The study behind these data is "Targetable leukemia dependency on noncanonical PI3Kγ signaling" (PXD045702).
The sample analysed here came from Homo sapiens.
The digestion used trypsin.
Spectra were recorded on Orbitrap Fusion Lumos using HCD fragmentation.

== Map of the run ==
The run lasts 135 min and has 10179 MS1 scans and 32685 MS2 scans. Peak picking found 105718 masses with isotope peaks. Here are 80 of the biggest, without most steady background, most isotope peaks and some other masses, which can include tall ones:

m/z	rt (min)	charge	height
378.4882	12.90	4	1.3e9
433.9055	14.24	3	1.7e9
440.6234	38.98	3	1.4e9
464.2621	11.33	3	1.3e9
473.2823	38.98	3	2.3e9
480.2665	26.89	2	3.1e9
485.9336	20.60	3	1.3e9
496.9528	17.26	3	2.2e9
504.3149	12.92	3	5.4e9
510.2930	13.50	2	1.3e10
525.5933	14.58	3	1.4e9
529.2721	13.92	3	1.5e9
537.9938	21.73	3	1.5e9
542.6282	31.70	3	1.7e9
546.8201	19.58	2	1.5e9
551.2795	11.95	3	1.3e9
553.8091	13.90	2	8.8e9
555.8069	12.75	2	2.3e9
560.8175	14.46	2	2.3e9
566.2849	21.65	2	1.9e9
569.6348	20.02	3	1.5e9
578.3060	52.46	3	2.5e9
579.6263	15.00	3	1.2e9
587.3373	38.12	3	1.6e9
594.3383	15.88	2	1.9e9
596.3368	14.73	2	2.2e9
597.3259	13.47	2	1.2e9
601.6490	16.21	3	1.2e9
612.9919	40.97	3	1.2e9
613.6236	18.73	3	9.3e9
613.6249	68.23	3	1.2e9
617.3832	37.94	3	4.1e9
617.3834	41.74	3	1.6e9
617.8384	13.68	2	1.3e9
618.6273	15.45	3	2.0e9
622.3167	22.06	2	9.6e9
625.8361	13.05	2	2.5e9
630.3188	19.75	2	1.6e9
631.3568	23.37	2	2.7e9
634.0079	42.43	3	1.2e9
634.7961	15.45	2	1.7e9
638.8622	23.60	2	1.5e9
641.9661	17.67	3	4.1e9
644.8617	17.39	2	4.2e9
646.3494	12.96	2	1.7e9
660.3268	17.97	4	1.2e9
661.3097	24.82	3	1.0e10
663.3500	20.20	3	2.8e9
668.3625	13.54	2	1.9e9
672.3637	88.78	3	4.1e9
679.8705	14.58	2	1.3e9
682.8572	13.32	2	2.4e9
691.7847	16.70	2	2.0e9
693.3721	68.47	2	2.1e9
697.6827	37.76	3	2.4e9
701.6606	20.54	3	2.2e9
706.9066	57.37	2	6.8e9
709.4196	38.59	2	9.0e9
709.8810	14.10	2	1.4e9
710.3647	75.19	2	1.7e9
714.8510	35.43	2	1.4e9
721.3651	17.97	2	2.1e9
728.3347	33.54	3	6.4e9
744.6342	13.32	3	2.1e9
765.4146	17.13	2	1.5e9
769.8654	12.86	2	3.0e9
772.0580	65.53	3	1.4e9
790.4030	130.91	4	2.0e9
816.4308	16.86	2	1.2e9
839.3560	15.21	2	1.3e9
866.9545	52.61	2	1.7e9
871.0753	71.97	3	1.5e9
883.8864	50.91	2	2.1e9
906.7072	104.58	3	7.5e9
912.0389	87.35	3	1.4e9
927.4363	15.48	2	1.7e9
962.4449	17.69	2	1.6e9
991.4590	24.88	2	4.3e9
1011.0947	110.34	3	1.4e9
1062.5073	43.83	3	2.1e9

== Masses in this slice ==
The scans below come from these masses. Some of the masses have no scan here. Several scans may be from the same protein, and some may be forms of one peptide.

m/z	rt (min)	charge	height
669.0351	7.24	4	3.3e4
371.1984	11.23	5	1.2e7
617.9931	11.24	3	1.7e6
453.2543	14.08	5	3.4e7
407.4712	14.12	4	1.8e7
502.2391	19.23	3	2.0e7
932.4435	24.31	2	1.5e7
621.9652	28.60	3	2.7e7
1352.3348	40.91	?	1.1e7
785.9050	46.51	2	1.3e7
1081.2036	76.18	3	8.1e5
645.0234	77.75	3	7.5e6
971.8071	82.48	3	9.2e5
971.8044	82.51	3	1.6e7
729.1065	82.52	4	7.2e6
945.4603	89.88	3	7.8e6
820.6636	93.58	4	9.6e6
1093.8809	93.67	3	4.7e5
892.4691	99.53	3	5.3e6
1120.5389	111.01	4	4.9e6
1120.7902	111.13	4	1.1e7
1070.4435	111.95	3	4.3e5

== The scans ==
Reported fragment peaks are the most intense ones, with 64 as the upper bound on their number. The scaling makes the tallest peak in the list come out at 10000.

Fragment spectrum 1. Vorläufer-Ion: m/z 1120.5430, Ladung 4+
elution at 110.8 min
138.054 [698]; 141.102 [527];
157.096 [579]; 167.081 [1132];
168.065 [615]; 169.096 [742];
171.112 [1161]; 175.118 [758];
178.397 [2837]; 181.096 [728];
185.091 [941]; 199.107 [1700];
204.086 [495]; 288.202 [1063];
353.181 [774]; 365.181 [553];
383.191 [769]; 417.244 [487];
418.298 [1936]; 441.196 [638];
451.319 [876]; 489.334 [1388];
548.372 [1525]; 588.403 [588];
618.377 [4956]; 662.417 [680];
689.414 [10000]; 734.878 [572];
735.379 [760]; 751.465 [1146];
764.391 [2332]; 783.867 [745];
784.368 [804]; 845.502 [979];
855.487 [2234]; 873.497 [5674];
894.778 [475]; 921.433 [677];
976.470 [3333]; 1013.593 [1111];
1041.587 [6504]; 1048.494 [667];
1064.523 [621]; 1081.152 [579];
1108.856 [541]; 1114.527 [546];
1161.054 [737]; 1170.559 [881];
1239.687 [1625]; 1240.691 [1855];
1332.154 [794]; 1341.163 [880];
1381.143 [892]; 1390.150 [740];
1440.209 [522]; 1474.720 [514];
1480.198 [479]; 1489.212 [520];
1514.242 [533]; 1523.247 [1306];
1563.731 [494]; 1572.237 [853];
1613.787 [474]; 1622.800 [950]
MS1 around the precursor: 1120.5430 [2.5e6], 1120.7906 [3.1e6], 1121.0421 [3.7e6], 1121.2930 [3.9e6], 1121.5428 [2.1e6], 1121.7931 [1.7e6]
Explained peaks:
m/z 175.118: y1+
m/z 288.202: y2+
m/z 417.244: y3+
m/z 764.391: y6+
m/z 976.470: y8+
m/z 783.867: y13++
m/z 418.298: b1+
m/z 489.334: b2+
m/z 618.377: b3+
m/z 689.414: b4+
m/z 873.497: b6+
m/z 1041.587: b8+
m/z 1239.687: b10+
m/z 734.878: y13-H3PO4++
m/z 1381.143: y25-NH3++
m/z 1480.198: y27-NH3++
m/z 855.487: b6-H2O+
m/z 845.502: a6+
m/z 1013.593: a8+
m/z 141.102: internal AP-CO
m/z 157.096: internal PS-CO
m/z 167.081: internal PS-H2O
m/z 169.096: internal AP
m/z 171.112: internal LG
m/z 181.096: internal PT-H2O
m/z 185.091: internal PS
m/z 199.107: internal PT
m/z 353.181: internal APSP
m/z 383.191: internal DLGP
m/z 441.196: internal PVED
m/z 735.379: y13-H3PO4++ M+1
m/z 784.368: y13++ M+1
m/z 1240.691: b10+ M+1
Leading candidate: [TMTpro]-LAEAPSPAPTPS[Phospho]PTPVEDLGPQTSTSPGRLS[Phospho]PDFAEELR
Estimated confidence: toss-up, 40%
Other contenders: [TMTpro]-LAEAPSPAPTPSPTPVEDLGPQTSTS[Phospho]PGRLS[Phospho]PDFAEELR (long shot, 25%); [TMTpro]-LAEAPSPAPTPSPT[Phospho]PVEDLGPQTSTSPGRLS[Phospho]PDFAEELR (long shot, 15%)

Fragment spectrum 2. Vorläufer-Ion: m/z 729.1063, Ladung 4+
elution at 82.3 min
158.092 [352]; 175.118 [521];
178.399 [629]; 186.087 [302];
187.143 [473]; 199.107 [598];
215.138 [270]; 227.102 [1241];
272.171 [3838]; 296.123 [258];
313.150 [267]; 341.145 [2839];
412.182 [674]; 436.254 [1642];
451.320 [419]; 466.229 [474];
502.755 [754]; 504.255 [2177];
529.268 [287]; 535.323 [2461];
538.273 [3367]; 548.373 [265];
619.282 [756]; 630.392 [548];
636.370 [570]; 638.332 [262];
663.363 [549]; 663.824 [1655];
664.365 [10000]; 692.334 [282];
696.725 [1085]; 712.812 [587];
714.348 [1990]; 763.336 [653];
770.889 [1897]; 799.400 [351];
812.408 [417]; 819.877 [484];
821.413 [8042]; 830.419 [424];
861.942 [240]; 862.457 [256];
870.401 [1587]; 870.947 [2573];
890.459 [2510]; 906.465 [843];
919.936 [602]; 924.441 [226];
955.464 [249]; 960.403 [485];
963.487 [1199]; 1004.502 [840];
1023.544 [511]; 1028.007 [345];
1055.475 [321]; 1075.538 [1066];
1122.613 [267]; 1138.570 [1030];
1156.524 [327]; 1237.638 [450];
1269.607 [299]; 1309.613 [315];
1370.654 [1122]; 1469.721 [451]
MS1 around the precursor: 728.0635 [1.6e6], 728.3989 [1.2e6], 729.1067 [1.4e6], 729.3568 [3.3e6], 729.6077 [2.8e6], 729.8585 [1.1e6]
Explained peaks:
m/z 175.118: y1+
m/z 272.171: y2+
m/z 712.812: y11++
m/z 763.336: y12++
m/z 819.877: y13++
m/z 870.401: y14++
m/z 919.936: y15++
m/z 436.254: b1+
m/z 535.323: b2+
m/z 664.365: b3+
m/z 890.459: b5+
m/z 1004.502: b6+
m/z 1075.538: b7+
m/z 158.092: y1-NH3+
m/z 504.255: y4-H3PO4+
m/z 619.282: y5-H3PO4+
m/z 960.403: y8-H3PO4+
m/z 663.824: y11-H3PO4++
m/z 714.348: y12-H3PO4++
m/z 770.889: y13-H3PO4++
m/z 821.413: y14-H3PO4++
m/z 870.947: y15-H3PO4++
m/z 906.465: y16-H3PO4++
m/z 963.487: y17-H3PO4++
m/z 1028.007: y18-H3PO4++
m/z 636.370: a3+
m/z 186.087: internal NA
m/z 187.143: internal TI-CO
m/z 199.107: internal TP
m/z 215.138: internal TI
m/z 227.102: internal EP
m/z 341.145: internal PEN
m/z 412.182: internal PENA
Leading candidate: [TMTpro]-MVEPENAVTITPLRPEDDYS[Phospho]PR
Estimated confidence: near certain, 99%
Other contenders: n/a

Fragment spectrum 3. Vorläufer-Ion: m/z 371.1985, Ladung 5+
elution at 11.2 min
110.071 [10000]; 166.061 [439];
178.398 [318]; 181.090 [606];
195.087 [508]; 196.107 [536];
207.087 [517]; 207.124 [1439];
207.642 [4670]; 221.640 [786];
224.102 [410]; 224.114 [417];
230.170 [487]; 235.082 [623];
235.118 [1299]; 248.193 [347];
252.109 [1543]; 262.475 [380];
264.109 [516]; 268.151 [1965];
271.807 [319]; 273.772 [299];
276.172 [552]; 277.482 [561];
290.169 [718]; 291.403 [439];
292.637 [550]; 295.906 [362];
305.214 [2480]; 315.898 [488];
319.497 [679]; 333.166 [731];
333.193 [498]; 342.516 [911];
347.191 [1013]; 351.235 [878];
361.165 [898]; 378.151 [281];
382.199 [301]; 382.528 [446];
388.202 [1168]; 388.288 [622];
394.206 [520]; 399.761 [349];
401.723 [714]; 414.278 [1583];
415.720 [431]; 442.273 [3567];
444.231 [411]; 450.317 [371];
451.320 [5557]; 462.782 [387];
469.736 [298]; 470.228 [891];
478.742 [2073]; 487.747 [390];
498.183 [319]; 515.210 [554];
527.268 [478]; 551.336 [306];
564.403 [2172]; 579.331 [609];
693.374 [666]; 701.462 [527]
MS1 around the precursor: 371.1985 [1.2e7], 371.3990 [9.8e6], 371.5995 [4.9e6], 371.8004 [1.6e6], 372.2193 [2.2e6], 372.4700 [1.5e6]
Explained peaks:
m/z 451.320: y1+
m/z 564.403: y2+
m/z 701.462: y3+
m/z 351.235: y3++
m/z 399.761: y4++
m/z 442.273: b1+
m/z 221.640: b1++
m/z 579.331: b2+
m/z 290.169: b2++
m/z 693.374: b3+
m/z 347.191: b3++
m/z 415.720: b4++
m/z 277.482: b4+++
m/z 444.231: b5++
m/z 462.782: y6-H3PO4++
m/z 478.742: b6-H3PO4++
m/z 527.268: b7-H3PO4++
m/z 414.278: a1+
m/z 551.336: a2+
m/z 195.087: internal HG
m/z 207.124: internal PH-CO
m/z 224.114: internal HN-CO
m/z 235.118: internal PH
m/z 252.109: internal HN
m/z 110.071: imm. H
m/z 305.214: intact tag
Leading candidate: [TMTpro]-HHNHGS[Phospho]PHLK[TMTpro]
Estimated confidence: near certain, 99%
Other contenders: n/a

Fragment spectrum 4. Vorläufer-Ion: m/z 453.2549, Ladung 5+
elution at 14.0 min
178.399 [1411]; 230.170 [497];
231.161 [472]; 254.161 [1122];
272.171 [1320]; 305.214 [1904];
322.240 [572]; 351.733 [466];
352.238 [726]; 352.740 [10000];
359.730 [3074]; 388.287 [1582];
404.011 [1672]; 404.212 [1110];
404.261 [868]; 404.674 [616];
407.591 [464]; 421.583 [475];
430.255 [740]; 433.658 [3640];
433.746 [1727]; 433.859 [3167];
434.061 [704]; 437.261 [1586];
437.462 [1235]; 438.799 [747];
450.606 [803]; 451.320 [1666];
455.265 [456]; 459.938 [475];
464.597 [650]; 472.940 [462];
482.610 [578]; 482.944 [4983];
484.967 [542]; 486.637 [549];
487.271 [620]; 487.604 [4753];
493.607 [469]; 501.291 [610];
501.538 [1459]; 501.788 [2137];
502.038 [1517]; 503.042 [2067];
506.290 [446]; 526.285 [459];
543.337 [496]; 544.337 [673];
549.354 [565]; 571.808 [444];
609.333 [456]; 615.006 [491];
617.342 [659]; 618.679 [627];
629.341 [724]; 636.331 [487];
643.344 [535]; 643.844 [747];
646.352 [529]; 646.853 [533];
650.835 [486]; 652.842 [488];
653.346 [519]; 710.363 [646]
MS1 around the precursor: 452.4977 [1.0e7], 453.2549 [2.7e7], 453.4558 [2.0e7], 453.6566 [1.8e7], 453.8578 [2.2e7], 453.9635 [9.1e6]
Explained peaks: no ion series assigned
Leading candidate: unknown

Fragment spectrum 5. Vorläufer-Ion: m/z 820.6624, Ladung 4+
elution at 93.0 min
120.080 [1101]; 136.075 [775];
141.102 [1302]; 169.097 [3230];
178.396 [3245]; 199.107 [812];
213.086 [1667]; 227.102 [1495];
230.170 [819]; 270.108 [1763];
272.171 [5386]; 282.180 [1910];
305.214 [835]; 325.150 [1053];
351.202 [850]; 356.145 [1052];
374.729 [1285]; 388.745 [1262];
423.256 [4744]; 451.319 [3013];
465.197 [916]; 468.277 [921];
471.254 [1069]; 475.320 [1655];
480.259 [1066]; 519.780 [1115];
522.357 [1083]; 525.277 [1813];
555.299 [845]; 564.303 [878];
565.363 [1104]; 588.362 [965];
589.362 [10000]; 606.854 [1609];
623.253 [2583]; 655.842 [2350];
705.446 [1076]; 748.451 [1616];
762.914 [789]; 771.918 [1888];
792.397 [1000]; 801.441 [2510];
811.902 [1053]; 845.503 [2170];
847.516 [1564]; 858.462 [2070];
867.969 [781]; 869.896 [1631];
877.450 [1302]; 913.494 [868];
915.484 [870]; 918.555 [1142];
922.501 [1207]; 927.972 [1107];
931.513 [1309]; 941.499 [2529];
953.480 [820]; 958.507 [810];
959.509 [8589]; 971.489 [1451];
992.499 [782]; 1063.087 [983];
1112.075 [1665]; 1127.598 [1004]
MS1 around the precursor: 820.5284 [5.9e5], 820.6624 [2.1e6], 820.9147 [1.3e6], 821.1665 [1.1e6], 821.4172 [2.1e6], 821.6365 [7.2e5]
Explained peaks:
m/z 272.171: y2+
m/z 623.253: y5+
m/z 655.842: y9++
m/z 869.896: y13++
m/z 475.320: b2+
m/z 589.362: b3+
m/z 801.441: b5+
m/z 858.462: b6+
m/z 959.509: b7+
m/z 1127.598: b9+
m/z 525.277: y5-H3PO4+
m/z 606.854: y9-H3PO4++
m/z 792.397: y12-H3PO4++
m/z 877.450: y14-H3PO4++
m/z 927.972: y15-H3PO4++
m/z 971.489: y16-H3PO4++
m/z 1112.075: y19-H3PO4++
m/z 941.499: b7-H2O+
m/z 931.513: a7+
m/z 141.102: internal PA-CO
m/z 169.097: internal PA
m/z 199.107: internal TP
m/z 213.086: internal PD
m/z 270.108: internal PDG
m/z 282.180: internal PAL
m/z 120.080: imm. F
m/z 305.214: intact tag
Leading candidate: [TMTpro]-GLNPDGTPALSTLGGFS[Phospho]PASK[TMTpro]PSS[Phospho]PR
Estimated confidence: very likely, 90%
Other contenders: [TMTpro]-GLNPDGTPALSTLGGFS[Phospho]PASK[TMTpro]PS[Phospho]SPR (long shot, 5%)

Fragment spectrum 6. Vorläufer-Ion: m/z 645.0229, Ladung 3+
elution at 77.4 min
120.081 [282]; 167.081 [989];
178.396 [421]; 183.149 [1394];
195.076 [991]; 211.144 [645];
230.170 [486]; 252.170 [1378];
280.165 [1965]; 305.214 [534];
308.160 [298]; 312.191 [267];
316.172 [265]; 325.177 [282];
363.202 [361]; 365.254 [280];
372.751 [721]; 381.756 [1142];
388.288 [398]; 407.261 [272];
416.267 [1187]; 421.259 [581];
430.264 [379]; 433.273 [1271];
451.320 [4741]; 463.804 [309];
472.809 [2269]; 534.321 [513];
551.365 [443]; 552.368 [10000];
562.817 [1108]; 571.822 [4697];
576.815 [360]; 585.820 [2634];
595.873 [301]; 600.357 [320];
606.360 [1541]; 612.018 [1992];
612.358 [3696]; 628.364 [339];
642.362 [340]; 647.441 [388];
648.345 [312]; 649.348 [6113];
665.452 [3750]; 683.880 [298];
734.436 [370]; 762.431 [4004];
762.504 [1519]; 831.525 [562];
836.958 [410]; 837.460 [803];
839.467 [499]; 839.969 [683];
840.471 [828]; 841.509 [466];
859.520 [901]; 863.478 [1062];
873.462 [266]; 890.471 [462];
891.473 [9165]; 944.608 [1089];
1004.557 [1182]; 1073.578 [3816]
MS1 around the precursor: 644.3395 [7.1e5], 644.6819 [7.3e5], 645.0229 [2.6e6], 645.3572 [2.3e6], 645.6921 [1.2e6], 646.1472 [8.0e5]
Explained peaks:
m/z 451.320: y1+
m/z 552.368: y2+
m/z 665.452: y3+
m/z 762.504: y4+
m/z 381.756: y4++
m/z 433.273: b1+
m/z 534.321: b2+
m/z 649.348: b3+
m/z 762.431: b4+
m/z 891.473: b5+
m/z 1004.557: b6+
m/z 647.441: y3-H2O+
m/z 372.751: y4-H2O++
m/z 831.525: y5-H3PO4+
m/z 416.267: y5-H3PO4++
m/z 944.608: y6-H3PO4+
m/z 472.809: y6-H3PO4++
m/z 873.462: b5-H2O+
m/z 1073.578: b7-H3PO4+
m/z 734.436: a4+
m/z 863.478: a5+
m/z 612.358: p-H3PO4+++
m/z 183.149: internal PL-CO
m/z 211.144: internal PL
m/z 312.191: internal PLT
m/z 305.214: intact tag
Leading candidate: [TMTpro]-QTDLELS[Phospho]PLTK[TMTpro]
Estimated confidence: near certain, 99%
Other contenders: n/a

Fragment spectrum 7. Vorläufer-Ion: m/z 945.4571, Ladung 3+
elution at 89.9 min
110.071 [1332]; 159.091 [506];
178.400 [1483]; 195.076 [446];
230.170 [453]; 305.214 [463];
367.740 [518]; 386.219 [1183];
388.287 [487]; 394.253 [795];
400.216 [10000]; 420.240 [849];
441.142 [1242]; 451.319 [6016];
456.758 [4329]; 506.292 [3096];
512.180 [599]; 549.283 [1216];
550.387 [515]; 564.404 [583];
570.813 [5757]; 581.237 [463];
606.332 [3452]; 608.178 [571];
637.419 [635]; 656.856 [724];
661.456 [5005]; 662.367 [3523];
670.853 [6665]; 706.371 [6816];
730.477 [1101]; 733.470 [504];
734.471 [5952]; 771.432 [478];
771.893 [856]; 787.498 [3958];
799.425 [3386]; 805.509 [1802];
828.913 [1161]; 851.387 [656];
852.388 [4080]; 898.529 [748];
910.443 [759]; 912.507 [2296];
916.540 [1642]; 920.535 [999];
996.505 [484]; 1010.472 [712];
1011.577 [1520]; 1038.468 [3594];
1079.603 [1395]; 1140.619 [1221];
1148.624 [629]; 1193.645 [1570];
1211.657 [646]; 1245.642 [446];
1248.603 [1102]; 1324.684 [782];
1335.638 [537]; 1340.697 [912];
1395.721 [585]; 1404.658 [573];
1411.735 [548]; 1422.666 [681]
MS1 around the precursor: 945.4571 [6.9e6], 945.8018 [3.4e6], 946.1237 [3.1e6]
Explained peaks:
m/z 451.319: y1+
m/z 550.387: y2+
m/z 637.419: y3+
m/z 734.471: y4+
m/z 367.740: y4++
m/z 805.509: y5+
m/z 920.535: y6+
m/z 1148.624: y8+
m/z 420.240: b1+
m/z 549.283: b2+
m/z 852.388: b5+
m/z 1038.468: b6+
m/z 1248.603: b8+
m/z 1335.638: b9+
m/z 1422.666: b10+
m/z 787.498: y5-H2O+
m/z 394.253: y5-H2O++
m/z 1404.658: b10-H2O+
m/z 1010.472: a6+
m/z 608.178: internal PS[Phospho]PMD
m/z 159.091: imm. W
m/z 305.214: intact tag
Leading candidate: [TMTpro]-DESTDWPLSSPS[Phospho]PMDAPSVK[TMTpro]
Estimated confidence: very likely, 90%
Other contenders: [TMTpro]-DESTDWPLSS[Phospho]PSPMDAPSVK[TMTpro] (long shot, 10%)

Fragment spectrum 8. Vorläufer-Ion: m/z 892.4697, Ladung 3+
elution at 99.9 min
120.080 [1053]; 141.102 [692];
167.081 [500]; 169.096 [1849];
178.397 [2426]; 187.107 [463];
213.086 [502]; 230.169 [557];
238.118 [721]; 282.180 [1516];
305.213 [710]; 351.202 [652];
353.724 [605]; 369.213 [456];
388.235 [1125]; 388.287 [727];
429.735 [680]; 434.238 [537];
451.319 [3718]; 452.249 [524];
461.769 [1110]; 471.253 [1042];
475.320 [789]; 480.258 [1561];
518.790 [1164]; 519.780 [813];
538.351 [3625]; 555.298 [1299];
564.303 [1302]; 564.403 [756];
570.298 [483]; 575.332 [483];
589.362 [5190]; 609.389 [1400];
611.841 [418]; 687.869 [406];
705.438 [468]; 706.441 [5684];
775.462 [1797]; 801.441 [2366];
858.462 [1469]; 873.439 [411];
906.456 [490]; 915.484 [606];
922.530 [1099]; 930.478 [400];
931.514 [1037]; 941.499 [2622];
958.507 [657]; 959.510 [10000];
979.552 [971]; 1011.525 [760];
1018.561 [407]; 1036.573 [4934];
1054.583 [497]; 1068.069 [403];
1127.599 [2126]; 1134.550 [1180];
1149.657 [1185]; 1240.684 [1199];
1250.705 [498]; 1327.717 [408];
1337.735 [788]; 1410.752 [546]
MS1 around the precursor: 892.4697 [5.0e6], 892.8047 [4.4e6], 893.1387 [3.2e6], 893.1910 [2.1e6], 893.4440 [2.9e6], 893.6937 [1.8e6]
Compared with scan 5, the neutral mass is about 604.23 Da lighter. Shared peaks include scan 5's b2+, b3+, b5+, b6+, b7+ and b9+. Moved by the same mass, divided by the ion's charge: that scan's y9++ to 353.724 (y4++ here).
Explained peaks:
m/z 451.319: y1+
m/z 538.351: y2+
m/z 609.389: y3+
m/z 706.441: y4+
m/z 353.724: y4++
m/z 873.439: y5+
m/z 1134.550: y8+
m/z 475.320: b2+
m/z 589.362: b3+
m/z 801.441: b5+
m/z 858.462: b6+
m/z 959.510: b7+
m/z 1127.599: b9+
m/z 1240.684: b10+
m/z 1327.717: b11+
m/z 775.462: y5-H3PO4+
m/z 388.235: y5-H3PO4++
m/z 922.530: y6-H3PO4+
m/z 461.769: y6-H3PO4++
m/z 979.552: y7-H3PO4+
m/z 1036.573: y8-H3PO4+
m/z 518.790: y8-H3PO4++
m/z 1149.657: y9-H3PO4+
m/z 575.332: y9-H3PO4++
m/z 1250.705: y10-H3PO4+
m/z 1337.735: y11-H3PO4+
m/z 941.499: b7-H2O+
m/z 1410.752: b12-H2O+
m/z 931.514: a7+
m/z 141.102: internal PA-CO
m/z 169.096: internal PA
m/z 213.086: internal PD
m/z 282.180: internal PAL
m/z 369.213: internal PALS
m/z 120.080: imm. F
m/z 305.213: intact tag
Leading candidate: [TMTpro]-GLNPDGTPALSTLGGFS[Phospho]PASK[TMTpro]
Estimated confidence: near certain, 99%
Other contenders: n/a

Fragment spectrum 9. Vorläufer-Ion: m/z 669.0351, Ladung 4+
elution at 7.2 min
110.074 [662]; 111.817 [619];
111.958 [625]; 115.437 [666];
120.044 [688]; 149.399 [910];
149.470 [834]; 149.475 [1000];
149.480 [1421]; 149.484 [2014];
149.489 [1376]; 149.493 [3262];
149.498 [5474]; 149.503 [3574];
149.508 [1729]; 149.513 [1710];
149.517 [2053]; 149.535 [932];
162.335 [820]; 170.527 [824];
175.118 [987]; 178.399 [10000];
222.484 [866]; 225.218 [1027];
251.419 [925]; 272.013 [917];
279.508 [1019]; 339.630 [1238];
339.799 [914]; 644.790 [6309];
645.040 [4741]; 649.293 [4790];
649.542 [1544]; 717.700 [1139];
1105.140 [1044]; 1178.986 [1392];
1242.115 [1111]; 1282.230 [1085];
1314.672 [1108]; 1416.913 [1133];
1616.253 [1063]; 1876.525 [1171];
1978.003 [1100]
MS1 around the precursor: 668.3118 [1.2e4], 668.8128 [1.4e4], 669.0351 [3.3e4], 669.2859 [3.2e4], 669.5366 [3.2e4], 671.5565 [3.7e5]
Explained peaks: no ion series assigned
Leading candidate: unknown

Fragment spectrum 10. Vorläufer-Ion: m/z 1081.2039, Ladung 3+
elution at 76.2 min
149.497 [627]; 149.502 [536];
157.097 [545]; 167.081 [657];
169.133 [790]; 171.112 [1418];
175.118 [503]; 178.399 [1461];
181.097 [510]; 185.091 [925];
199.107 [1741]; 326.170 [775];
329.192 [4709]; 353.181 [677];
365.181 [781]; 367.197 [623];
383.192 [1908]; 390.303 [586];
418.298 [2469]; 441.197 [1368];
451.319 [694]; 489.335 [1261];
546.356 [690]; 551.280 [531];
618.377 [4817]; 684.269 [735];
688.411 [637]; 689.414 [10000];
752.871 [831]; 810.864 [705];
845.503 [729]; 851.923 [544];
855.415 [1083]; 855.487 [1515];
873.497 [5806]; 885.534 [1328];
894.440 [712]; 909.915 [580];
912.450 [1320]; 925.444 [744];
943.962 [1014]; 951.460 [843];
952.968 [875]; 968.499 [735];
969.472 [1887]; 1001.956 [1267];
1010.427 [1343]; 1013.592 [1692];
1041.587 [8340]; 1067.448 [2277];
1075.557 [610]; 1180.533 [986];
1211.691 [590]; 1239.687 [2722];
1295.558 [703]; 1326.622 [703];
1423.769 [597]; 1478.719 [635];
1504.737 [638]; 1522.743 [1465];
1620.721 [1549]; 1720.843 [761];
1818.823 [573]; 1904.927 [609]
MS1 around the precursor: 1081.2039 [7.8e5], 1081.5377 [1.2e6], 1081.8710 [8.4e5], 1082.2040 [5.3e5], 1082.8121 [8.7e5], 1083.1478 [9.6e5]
Explained peaks:
m/z 175.118: y1+
m/z 329.192: y3+
m/z 684.269: y6+
m/z 1010.427: y9+
m/z 1067.448: y10+
m/z 1180.533: y11+
m/z 1295.558: y12+
m/z 1620.721: y15+
m/z 810.864: y15++
m/z 1818.823: y17+
m/z 909.915: y17++
m/z 1001.956: y19++
m/z 418.298: b1+
m/z 489.335: b2+
m/z 618.377: b3+
m/z 689.414: b4+
m/z 873.497: b6+
m/z 1041.587: b8+
m/z 1239.687: b10+
m/z 1423.769: b12+
m/z 912.450: y9-H3PO4+
m/z 969.472: y10-H3PO4+
m/z 1326.622: y13-H3PO4+
m/z 1522.743: y15-H3PO4+
m/z 1720.843: y17-H3PO4+
m/z 1904.927: y19-H3PO4+
m/z 952.968: y19-H3PO4++
m/z 855.487: b6-H2O+
m/z 390.303: a1+
m/z 845.503: a6+
m/z 1013.592: a8+
m/z 1211.691: a10+
m/z 157.097: internal PS-CO
m/z 167.081: internal PS-H2O
m/z 171.112: internal LG
m/z 181.097: internal PT-H2O
m/z 185.091: internal PS
m/z 199.107: internal PT
m/z 326.170: internal PVE
m/z 353.181: internal APSP
m/z 367.197: internal PAPT
m/z 383.192: internal PTPS
m/z 441.197: internal PVED
m/z 551.280: internal PSPAPT
Leading candidate: [TMTpro]-LAEAPSPAPTPSPTPVEDLGPQTSTS[Phospho]PGR
Estimated confidence: likely, 80%
Other contenders: [TMTpro]-LAEAPSPAPTPSPTPVEDLGPQTS[Phospho]TSPGR (long shot, 15%)

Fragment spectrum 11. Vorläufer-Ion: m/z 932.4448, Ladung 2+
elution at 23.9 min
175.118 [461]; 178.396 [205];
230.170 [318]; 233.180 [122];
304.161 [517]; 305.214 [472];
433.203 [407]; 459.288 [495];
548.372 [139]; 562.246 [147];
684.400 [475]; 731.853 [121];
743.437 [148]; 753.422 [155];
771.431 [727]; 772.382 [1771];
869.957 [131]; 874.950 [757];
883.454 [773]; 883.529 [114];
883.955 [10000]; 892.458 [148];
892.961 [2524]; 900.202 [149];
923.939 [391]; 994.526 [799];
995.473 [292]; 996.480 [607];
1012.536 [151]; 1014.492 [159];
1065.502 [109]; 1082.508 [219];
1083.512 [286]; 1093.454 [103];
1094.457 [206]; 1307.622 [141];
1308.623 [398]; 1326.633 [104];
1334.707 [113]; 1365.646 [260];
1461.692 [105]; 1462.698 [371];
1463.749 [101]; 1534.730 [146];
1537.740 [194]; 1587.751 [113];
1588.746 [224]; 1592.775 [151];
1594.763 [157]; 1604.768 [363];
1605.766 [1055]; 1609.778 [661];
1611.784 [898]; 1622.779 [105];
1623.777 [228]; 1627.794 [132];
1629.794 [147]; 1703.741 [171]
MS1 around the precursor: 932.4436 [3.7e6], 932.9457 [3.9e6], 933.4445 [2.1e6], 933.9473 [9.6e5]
Explained peaks:
m/z 175.118: y1+
m/z 304.161: y2+
m/z 433.203: y3+
m/z 562.246: y4+
m/z 772.382: y6+
m/z 1093.454: y9+
m/z 459.288: b2+
m/z 684.400: b4+
m/z 771.431: b5+
m/z 995.473: y9-H3PO4+
m/z 1082.508: y10-H3PO4+
m/z 1307.622: y12-H3PO4+
m/z 753.422: b5-H2O+
m/z 994.526: b8-H3PO4+
m/z 743.437: a5+
m/z 883.454: p-H3PO4++
m/z 305.214: intact tag
m/z 1083.512: y10-H3PO4+ M+1
Leading candidate: [TMTpro]-PGPQSPGS[Phospho]PLEEER
Estimated confidence: near certain, 99%
Other contenders: n/a

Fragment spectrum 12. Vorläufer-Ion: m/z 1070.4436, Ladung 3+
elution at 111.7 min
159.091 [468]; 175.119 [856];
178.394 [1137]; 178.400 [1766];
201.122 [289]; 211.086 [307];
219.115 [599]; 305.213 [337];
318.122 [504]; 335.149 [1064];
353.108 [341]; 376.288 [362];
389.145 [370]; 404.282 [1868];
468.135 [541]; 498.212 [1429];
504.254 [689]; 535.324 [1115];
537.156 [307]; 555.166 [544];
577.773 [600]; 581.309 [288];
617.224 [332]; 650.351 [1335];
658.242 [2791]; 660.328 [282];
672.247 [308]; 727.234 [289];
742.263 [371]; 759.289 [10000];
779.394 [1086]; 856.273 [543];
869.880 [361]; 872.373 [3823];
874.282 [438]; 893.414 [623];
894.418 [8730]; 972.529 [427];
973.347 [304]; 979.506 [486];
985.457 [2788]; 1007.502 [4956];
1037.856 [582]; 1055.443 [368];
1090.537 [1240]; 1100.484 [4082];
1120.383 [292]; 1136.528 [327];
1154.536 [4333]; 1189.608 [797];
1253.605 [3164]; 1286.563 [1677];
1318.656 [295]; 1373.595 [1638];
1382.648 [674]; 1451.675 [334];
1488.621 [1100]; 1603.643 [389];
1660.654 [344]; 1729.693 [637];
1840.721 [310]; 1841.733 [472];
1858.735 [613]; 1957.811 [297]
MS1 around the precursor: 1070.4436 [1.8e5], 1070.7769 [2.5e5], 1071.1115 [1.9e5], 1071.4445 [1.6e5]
Explained peaks:
m/z 175.119: y1+
m/z 335.149: y2+
m/z 498.212: y3+
m/z 658.242: y4+
m/z 759.289: y5+
m/z 872.373: y6+
m/z 985.457: y7+
m/z 1100.484: y8+
m/z 1286.563: y9+
m/z 1373.595: y10+
m/z 1488.621: y11+
m/z 1603.643: y12+
m/z 404.282: b1+
m/z 535.324: b2+
m/z 650.351: b3+
m/z 779.394: b4+
m/z 894.418: b5+
m/z 1007.502: b6+
m/z 1154.536: b7+
m/z 1253.605: b8+
m/z 1382.648: b9+
m/z 318.122: y2-NH3+
m/z 742.263: y5-NH3+
m/z 1729.693: y14-H3PO4+
m/z 1858.735: y15-H3PO4+
m/z 1957.811: y16-H3PO4+
m/z 1090.537: b7-CH4SO+
m/z 1136.528: b7-H2O+
m/z 1189.608: b8-CH4SO+
m/z 1318.656: b9-CH4SO+
m/z 1451.675: b10-H3PO4+
m/z 376.288: a1+
m/z 979.506: a6+
m/z 389.145: internal DSW
m/z 159.091: imm. W
m/z 305.213: intact tag
Leading candidate: [TMTpro]-VMDEDIM[Oxidation]VES[Phospho]GDDSWDLITC[Carbamidomethyl]YC[Carbamidomethyl]R
Estimated confidence: near certain, 99%
Other contenders: n/a

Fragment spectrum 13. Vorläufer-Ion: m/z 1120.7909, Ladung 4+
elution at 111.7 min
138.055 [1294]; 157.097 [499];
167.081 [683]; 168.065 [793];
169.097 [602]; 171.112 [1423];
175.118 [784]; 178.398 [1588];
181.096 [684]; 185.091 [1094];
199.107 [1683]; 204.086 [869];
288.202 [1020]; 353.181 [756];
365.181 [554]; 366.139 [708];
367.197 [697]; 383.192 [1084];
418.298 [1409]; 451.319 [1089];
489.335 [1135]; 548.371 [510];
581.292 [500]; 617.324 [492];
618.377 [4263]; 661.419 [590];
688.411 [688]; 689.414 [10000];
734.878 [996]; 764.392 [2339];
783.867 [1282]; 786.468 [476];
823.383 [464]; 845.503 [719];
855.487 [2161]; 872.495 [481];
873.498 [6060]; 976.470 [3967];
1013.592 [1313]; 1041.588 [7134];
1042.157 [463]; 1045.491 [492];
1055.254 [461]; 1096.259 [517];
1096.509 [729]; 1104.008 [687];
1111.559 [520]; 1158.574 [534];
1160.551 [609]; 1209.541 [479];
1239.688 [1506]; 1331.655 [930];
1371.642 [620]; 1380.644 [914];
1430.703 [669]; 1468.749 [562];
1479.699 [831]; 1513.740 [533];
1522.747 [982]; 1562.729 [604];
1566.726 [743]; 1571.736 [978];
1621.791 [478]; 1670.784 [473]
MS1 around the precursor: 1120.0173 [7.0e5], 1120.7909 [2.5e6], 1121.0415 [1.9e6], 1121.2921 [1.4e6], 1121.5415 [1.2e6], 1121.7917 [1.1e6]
Explained peaks:
m/z 175.118: y1+
m/z 288.202: y2+
m/z 617.324: y5+
m/z 764.392: y6+
m/z 976.470: y8+
m/z 1566.726: y13+
m/z 783.867: y13++
m/z 1209.541: y21++
m/z 418.298: b1+
m/z 489.335: b2+
m/z 618.377: b3+
m/z 689.414: b4+
m/z 786.468: b5+
m/z 873.498: b6+
m/z 1041.588: b8+
m/z 1239.688: b10+
m/z 1045.491: y9-H3PO4+
m/z 1158.574: y10-H3PO4+
m/z 1468.749: y13-H3PO4+
m/z 734.878: y13-H3PO4++
m/z 1104.008: y20-H3PO4++
m/z 1160.551: y21-H3PO4++
m/z 1380.644: y25-H3PO4++
m/z 1479.699: y27-H3PO4++
m/z 1571.736: y29-H3PO4++
m/z 1670.784: y31-H3PO4++
m/z 855.487: b6-H2O+
m/z 661.419: a4+
m/z 845.503: a6+
m/z 1013.592: a8+
m/z 157.097: internal PS-CO
m/z 167.081: internal PS-H2O
m/z 169.097: internal AP
m/z 171.112: internal LG
m/z 181.096: internal PT-H2O
m/z 185.091: internal PS
m/z 199.107: internal PT
m/z 353.181: internal APSP
m/z 367.197: internal PAPT
m/z 383.192: internal PTPS
m/z 581.292: internal PTPSPT
Leading candidate: [TMTpro]-LAEAPSPAPTPSPTPVEDLGPQTSTS[Phospho]PGRLS[Phospho]PDFAEELR as its M+1 isotope
Estimated confidence: very likely, 85%
Other contenders: [TMTpro]-LAEAPSPAPTPSPTPVEDLGPQTS[Phospho]TSPGRLS[Phospho]PDFAEELR as its M+1 isotope (long shot, 5%)

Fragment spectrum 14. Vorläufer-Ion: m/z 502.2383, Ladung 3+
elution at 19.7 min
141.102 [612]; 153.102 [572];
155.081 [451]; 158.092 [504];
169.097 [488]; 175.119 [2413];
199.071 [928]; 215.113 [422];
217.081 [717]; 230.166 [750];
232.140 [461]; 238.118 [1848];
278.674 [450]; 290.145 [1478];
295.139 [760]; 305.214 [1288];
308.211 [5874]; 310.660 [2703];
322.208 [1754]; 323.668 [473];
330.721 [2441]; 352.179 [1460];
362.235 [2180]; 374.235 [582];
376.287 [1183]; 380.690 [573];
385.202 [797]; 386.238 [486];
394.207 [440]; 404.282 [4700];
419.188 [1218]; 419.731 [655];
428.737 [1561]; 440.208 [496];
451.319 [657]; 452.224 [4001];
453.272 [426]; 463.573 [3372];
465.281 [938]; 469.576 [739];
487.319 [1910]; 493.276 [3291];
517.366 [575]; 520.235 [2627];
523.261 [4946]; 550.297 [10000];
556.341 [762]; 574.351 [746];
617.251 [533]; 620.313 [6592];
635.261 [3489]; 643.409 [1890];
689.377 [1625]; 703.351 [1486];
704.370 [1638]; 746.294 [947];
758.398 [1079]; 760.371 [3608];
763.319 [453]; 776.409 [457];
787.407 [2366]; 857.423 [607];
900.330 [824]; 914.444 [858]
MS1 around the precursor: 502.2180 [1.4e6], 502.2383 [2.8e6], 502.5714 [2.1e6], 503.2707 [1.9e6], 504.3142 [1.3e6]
Explained peaks:
m/z 175.119: y1+
m/z 232.140: y2+
m/z 452.224: y4+
m/z 523.261: y5+
m/z 620.313: y6+
m/z 310.660: y6++
m/z 362.235: b1+
m/z 493.276: b2+
m/z 550.297: b3+
m/z 704.370: b5+
m/z 158.092: y1-NH3+
m/z 215.113: y2-NH3+
m/z 703.351: y7-H3PO4+
m/z 352.179: y7-H3PO4++
m/z 760.371: y8-H3PO4+
m/z 380.690: y8-H3PO4++
m/z 857.423: y9-H3PO4+
m/z 914.444: y10-H3PO4+
m/z 787.407: b6-H3PO4+
m/z 465.281: a2+
m/z 469.576: p-H3PO4+++
m/z 141.102: internal PA-CO
m/z 155.081: internal GP
m/z 169.097: internal PA
m/z 305.214: intact tag
Leading candidate: [TMTpro]-GMGPGT[Phospho]PAGYGR
Estimated confidence: near certain, 99%
Other contenders: n/a

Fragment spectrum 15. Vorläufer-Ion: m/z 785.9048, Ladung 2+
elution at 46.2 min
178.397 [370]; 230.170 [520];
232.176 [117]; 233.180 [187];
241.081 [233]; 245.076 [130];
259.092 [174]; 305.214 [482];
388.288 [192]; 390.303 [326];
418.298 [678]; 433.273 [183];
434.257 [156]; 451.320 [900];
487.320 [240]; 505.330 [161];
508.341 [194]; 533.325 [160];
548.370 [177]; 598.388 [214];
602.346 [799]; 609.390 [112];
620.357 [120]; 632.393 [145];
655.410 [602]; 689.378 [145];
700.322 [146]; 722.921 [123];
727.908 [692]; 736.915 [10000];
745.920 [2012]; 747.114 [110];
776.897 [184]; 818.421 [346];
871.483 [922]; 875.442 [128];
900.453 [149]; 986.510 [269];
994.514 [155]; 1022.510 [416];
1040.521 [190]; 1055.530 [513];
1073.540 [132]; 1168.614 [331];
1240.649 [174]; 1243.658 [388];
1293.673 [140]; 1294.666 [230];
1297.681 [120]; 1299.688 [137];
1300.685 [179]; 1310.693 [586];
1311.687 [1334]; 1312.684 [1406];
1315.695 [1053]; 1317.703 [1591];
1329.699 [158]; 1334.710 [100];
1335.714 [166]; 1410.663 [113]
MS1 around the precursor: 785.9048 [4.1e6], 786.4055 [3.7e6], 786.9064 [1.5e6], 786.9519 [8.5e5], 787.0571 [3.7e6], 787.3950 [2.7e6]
Explained peaks:
m/z 451.320: y1+
m/z 598.388: y2+
m/z 655.410: y3+
m/z 871.483: y5+
m/z 986.510: y6+
m/z 418.298: b1+
m/z 700.322: b3+
m/z 1055.530: y7-H3PO4+
m/z 487.320: b2-H3PO4+
m/z 602.346: b3-H3PO4+
m/z 689.378: b4-H3PO4+
m/z 818.421: b5-H3PO4+
m/z 875.442: b6-H3PO4+
m/z 1022.510: b7-H3PO4+
m/z 390.303: a1+
m/z 736.915: p-H3PO4++
m/z 776.897: p-H2O++
m/z 305.214: intact tag
Leading candidate: [TMTpro]-IS[Phospho]DSEGFK[TMTpro]
Estimated confidence: near certain, 98%
Other contenders: n/a

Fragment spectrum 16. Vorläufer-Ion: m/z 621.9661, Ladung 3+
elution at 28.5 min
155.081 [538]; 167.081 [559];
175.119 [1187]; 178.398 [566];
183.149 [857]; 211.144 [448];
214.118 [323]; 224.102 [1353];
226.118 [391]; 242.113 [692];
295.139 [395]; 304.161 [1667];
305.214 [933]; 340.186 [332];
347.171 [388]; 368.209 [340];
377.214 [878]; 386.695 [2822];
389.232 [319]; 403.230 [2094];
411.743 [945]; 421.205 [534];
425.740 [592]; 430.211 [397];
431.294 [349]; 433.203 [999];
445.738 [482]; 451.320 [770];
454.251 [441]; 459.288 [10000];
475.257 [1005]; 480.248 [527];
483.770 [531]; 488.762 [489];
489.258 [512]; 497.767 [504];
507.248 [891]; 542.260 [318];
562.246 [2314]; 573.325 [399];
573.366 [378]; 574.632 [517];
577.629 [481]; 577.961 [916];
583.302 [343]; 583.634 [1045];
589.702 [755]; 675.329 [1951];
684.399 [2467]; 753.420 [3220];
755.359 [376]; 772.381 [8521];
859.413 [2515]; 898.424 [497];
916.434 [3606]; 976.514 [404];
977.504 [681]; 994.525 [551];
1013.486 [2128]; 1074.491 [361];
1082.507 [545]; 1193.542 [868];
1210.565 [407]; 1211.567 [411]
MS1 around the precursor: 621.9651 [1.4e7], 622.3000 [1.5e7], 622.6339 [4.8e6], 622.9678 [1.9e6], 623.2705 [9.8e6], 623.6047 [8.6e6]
Same neutral mass as scan 11, at another charge, but 5 min later. A modification may sit on another residue here, which would move the fragments between the two sites. Recurring here: scan 11's b2+, b4+, y1+, y2+, y3+, y4+ and y6+.
Explained peaks:
m/z 175.119: y1+
m/z 304.161: y2+
m/z 433.203: y3+
m/z 562.246: y4+
m/z 675.329: y5+
m/z 772.381: y6+
m/z 386.695: y6++
m/z 859.413: y7+
m/z 430.211: y7++
m/z 916.434: y8+
m/z 1013.486: y9+
m/z 507.248: y9++
m/z 459.288: b2+
m/z 684.399: b4+
m/z 755.359: y6-NH3+
m/z 421.205: y7-H2O++
m/z 898.424: y8-H2O+
m/z 1082.507: y10-H3PO4+
m/z 1210.565: y11-H3PO4+
m/z 753.420: b5-H3PO4+
m/z 994.525: b8-H3PO4+
m/z 1074.491: b8-H2O+
m/z 431.294: a2+
m/z 155.081: internal GP
m/z 183.149: internal PL-CO
m/z 211.144: internal PL
m/z 224.102: internal PGS-H2O
m/z 226.118: internal PQ
m/z 242.113: internal PGS
m/z 340.186: internal PLE
m/z 305.214: intact tag
m/z 1211.567: y11-H3PO4+ M+1
Leading candidate: [TMTpro]-PGPQS[Phospho]PGSPLEEER
Estimated confidence: near certain, 99%
Other contenders: n/a

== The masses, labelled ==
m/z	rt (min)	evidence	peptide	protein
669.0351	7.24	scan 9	unassigned	-
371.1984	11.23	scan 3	[TMTpro]-HHNHGS[Phospho]PHLK[TMTpro]	CCNL1
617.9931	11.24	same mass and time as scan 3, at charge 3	[TMTpro]-HHNHGS[Phospho]PHLK[TMTpro]	CCNL1
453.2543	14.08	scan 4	unassigned	-
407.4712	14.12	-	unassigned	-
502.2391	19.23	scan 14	[TMTpro]-GMGPGT[Phospho]PAGYGR	SFPQ
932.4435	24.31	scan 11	[TMTpro]-PGPQSPGS[Phospho]PLEEER	NCF1B (or a close relative)
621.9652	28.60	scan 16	[TMTpro]-PGPQS[Phospho]PGSPLEEER	NCF1B (or a close relative)
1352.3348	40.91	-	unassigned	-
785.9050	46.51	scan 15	[TMTpro]-IS[Phospho]DSEGFK[TMTpro]	SFPQ
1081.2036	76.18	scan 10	[TMTpro]-LAEAPSPAPTPSPTPVEDLGPQTSTS[Phospho]PGR (site uncertain)	SCRIB
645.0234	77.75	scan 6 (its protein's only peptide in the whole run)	[TMTpro]-QTDLELS[Phospho]PLTK[TMTpro]	SKA2 (rests on one peptide)
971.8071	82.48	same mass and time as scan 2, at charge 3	[TMTpro]-MVEPENAVTITPLRPEDDYS[Phospho]PR	SCRIB
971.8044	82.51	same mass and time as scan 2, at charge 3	[TMTpro]-MVEPENAVTITPLRPEDDYS[Phospho]PR	SCRIB
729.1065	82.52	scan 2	[TMTpro]-MVEPENAVTITPLRPEDDYS[Phospho]PR	SCRIB
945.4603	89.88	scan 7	[TMTpro]-DESTDWPLSSPS[Phospho]PMDAPSVK[TMTpro] (site uncertain)	EIF2AK3
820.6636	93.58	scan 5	[TMTpro]-GLNPDGTPALSTLGGFS[Phospho]PASK[TMTpro]PSS[Phospho]PR (site uncertain)	CCNL1
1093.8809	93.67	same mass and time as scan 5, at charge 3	[TMTpro]-GLNPDGTPALSTLGGFS[Phospho]PASK[TMTpro]PSS[Phospho]PR (site uncertain)	CCNL1
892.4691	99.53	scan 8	[TMTpro]-GLNPDGTPALSTLGGFS[Phospho]PASK[TMTpro]	CCNL1
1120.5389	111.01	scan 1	[TMTpro]-LAEAPSPAPTPS[Phospho]PTPVEDLGPQTSTSPGRLS[Phospho]PDFAEELR (only a guess)	a variant or close relative of SCRIB, if the peptide is right
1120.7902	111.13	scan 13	[TMTpro]-LAEAPSPAPTPSPTPVEDLGPQTSTS[Phospho]PGRLS[Phospho]PDFAEELR as its M+1 isotope (site uncertain)	a variant or close relative of SCRIB
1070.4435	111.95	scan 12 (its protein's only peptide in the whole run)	[TMTpro]-VMDEDIM[Oxidation]VES[Phospho]GDDSWDLITC[Carbamidomethyl]YC[Carbamidomethyl]R	PHF23 (rests on one peptide)

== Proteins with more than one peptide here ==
- Scans 2, 10 and 13: 3 peptides of Protein scribble homolog (SCRIB, Q14160) or of its close relatives. Scan 1 may belong here too.
- Scans 3, 5 and 8: 3 peptides of Cyclin-L1 (CCNL1, Q9UK58). These scans cover residues 319-344 and 440-449 of its 526 residues.
- Scans 14 and 15: 2 peptides of Splicing factor, proline- and glutamine-rich (SFPQ, P23246). These scans cover residues 272-279 and 682-693 of its 707 residues.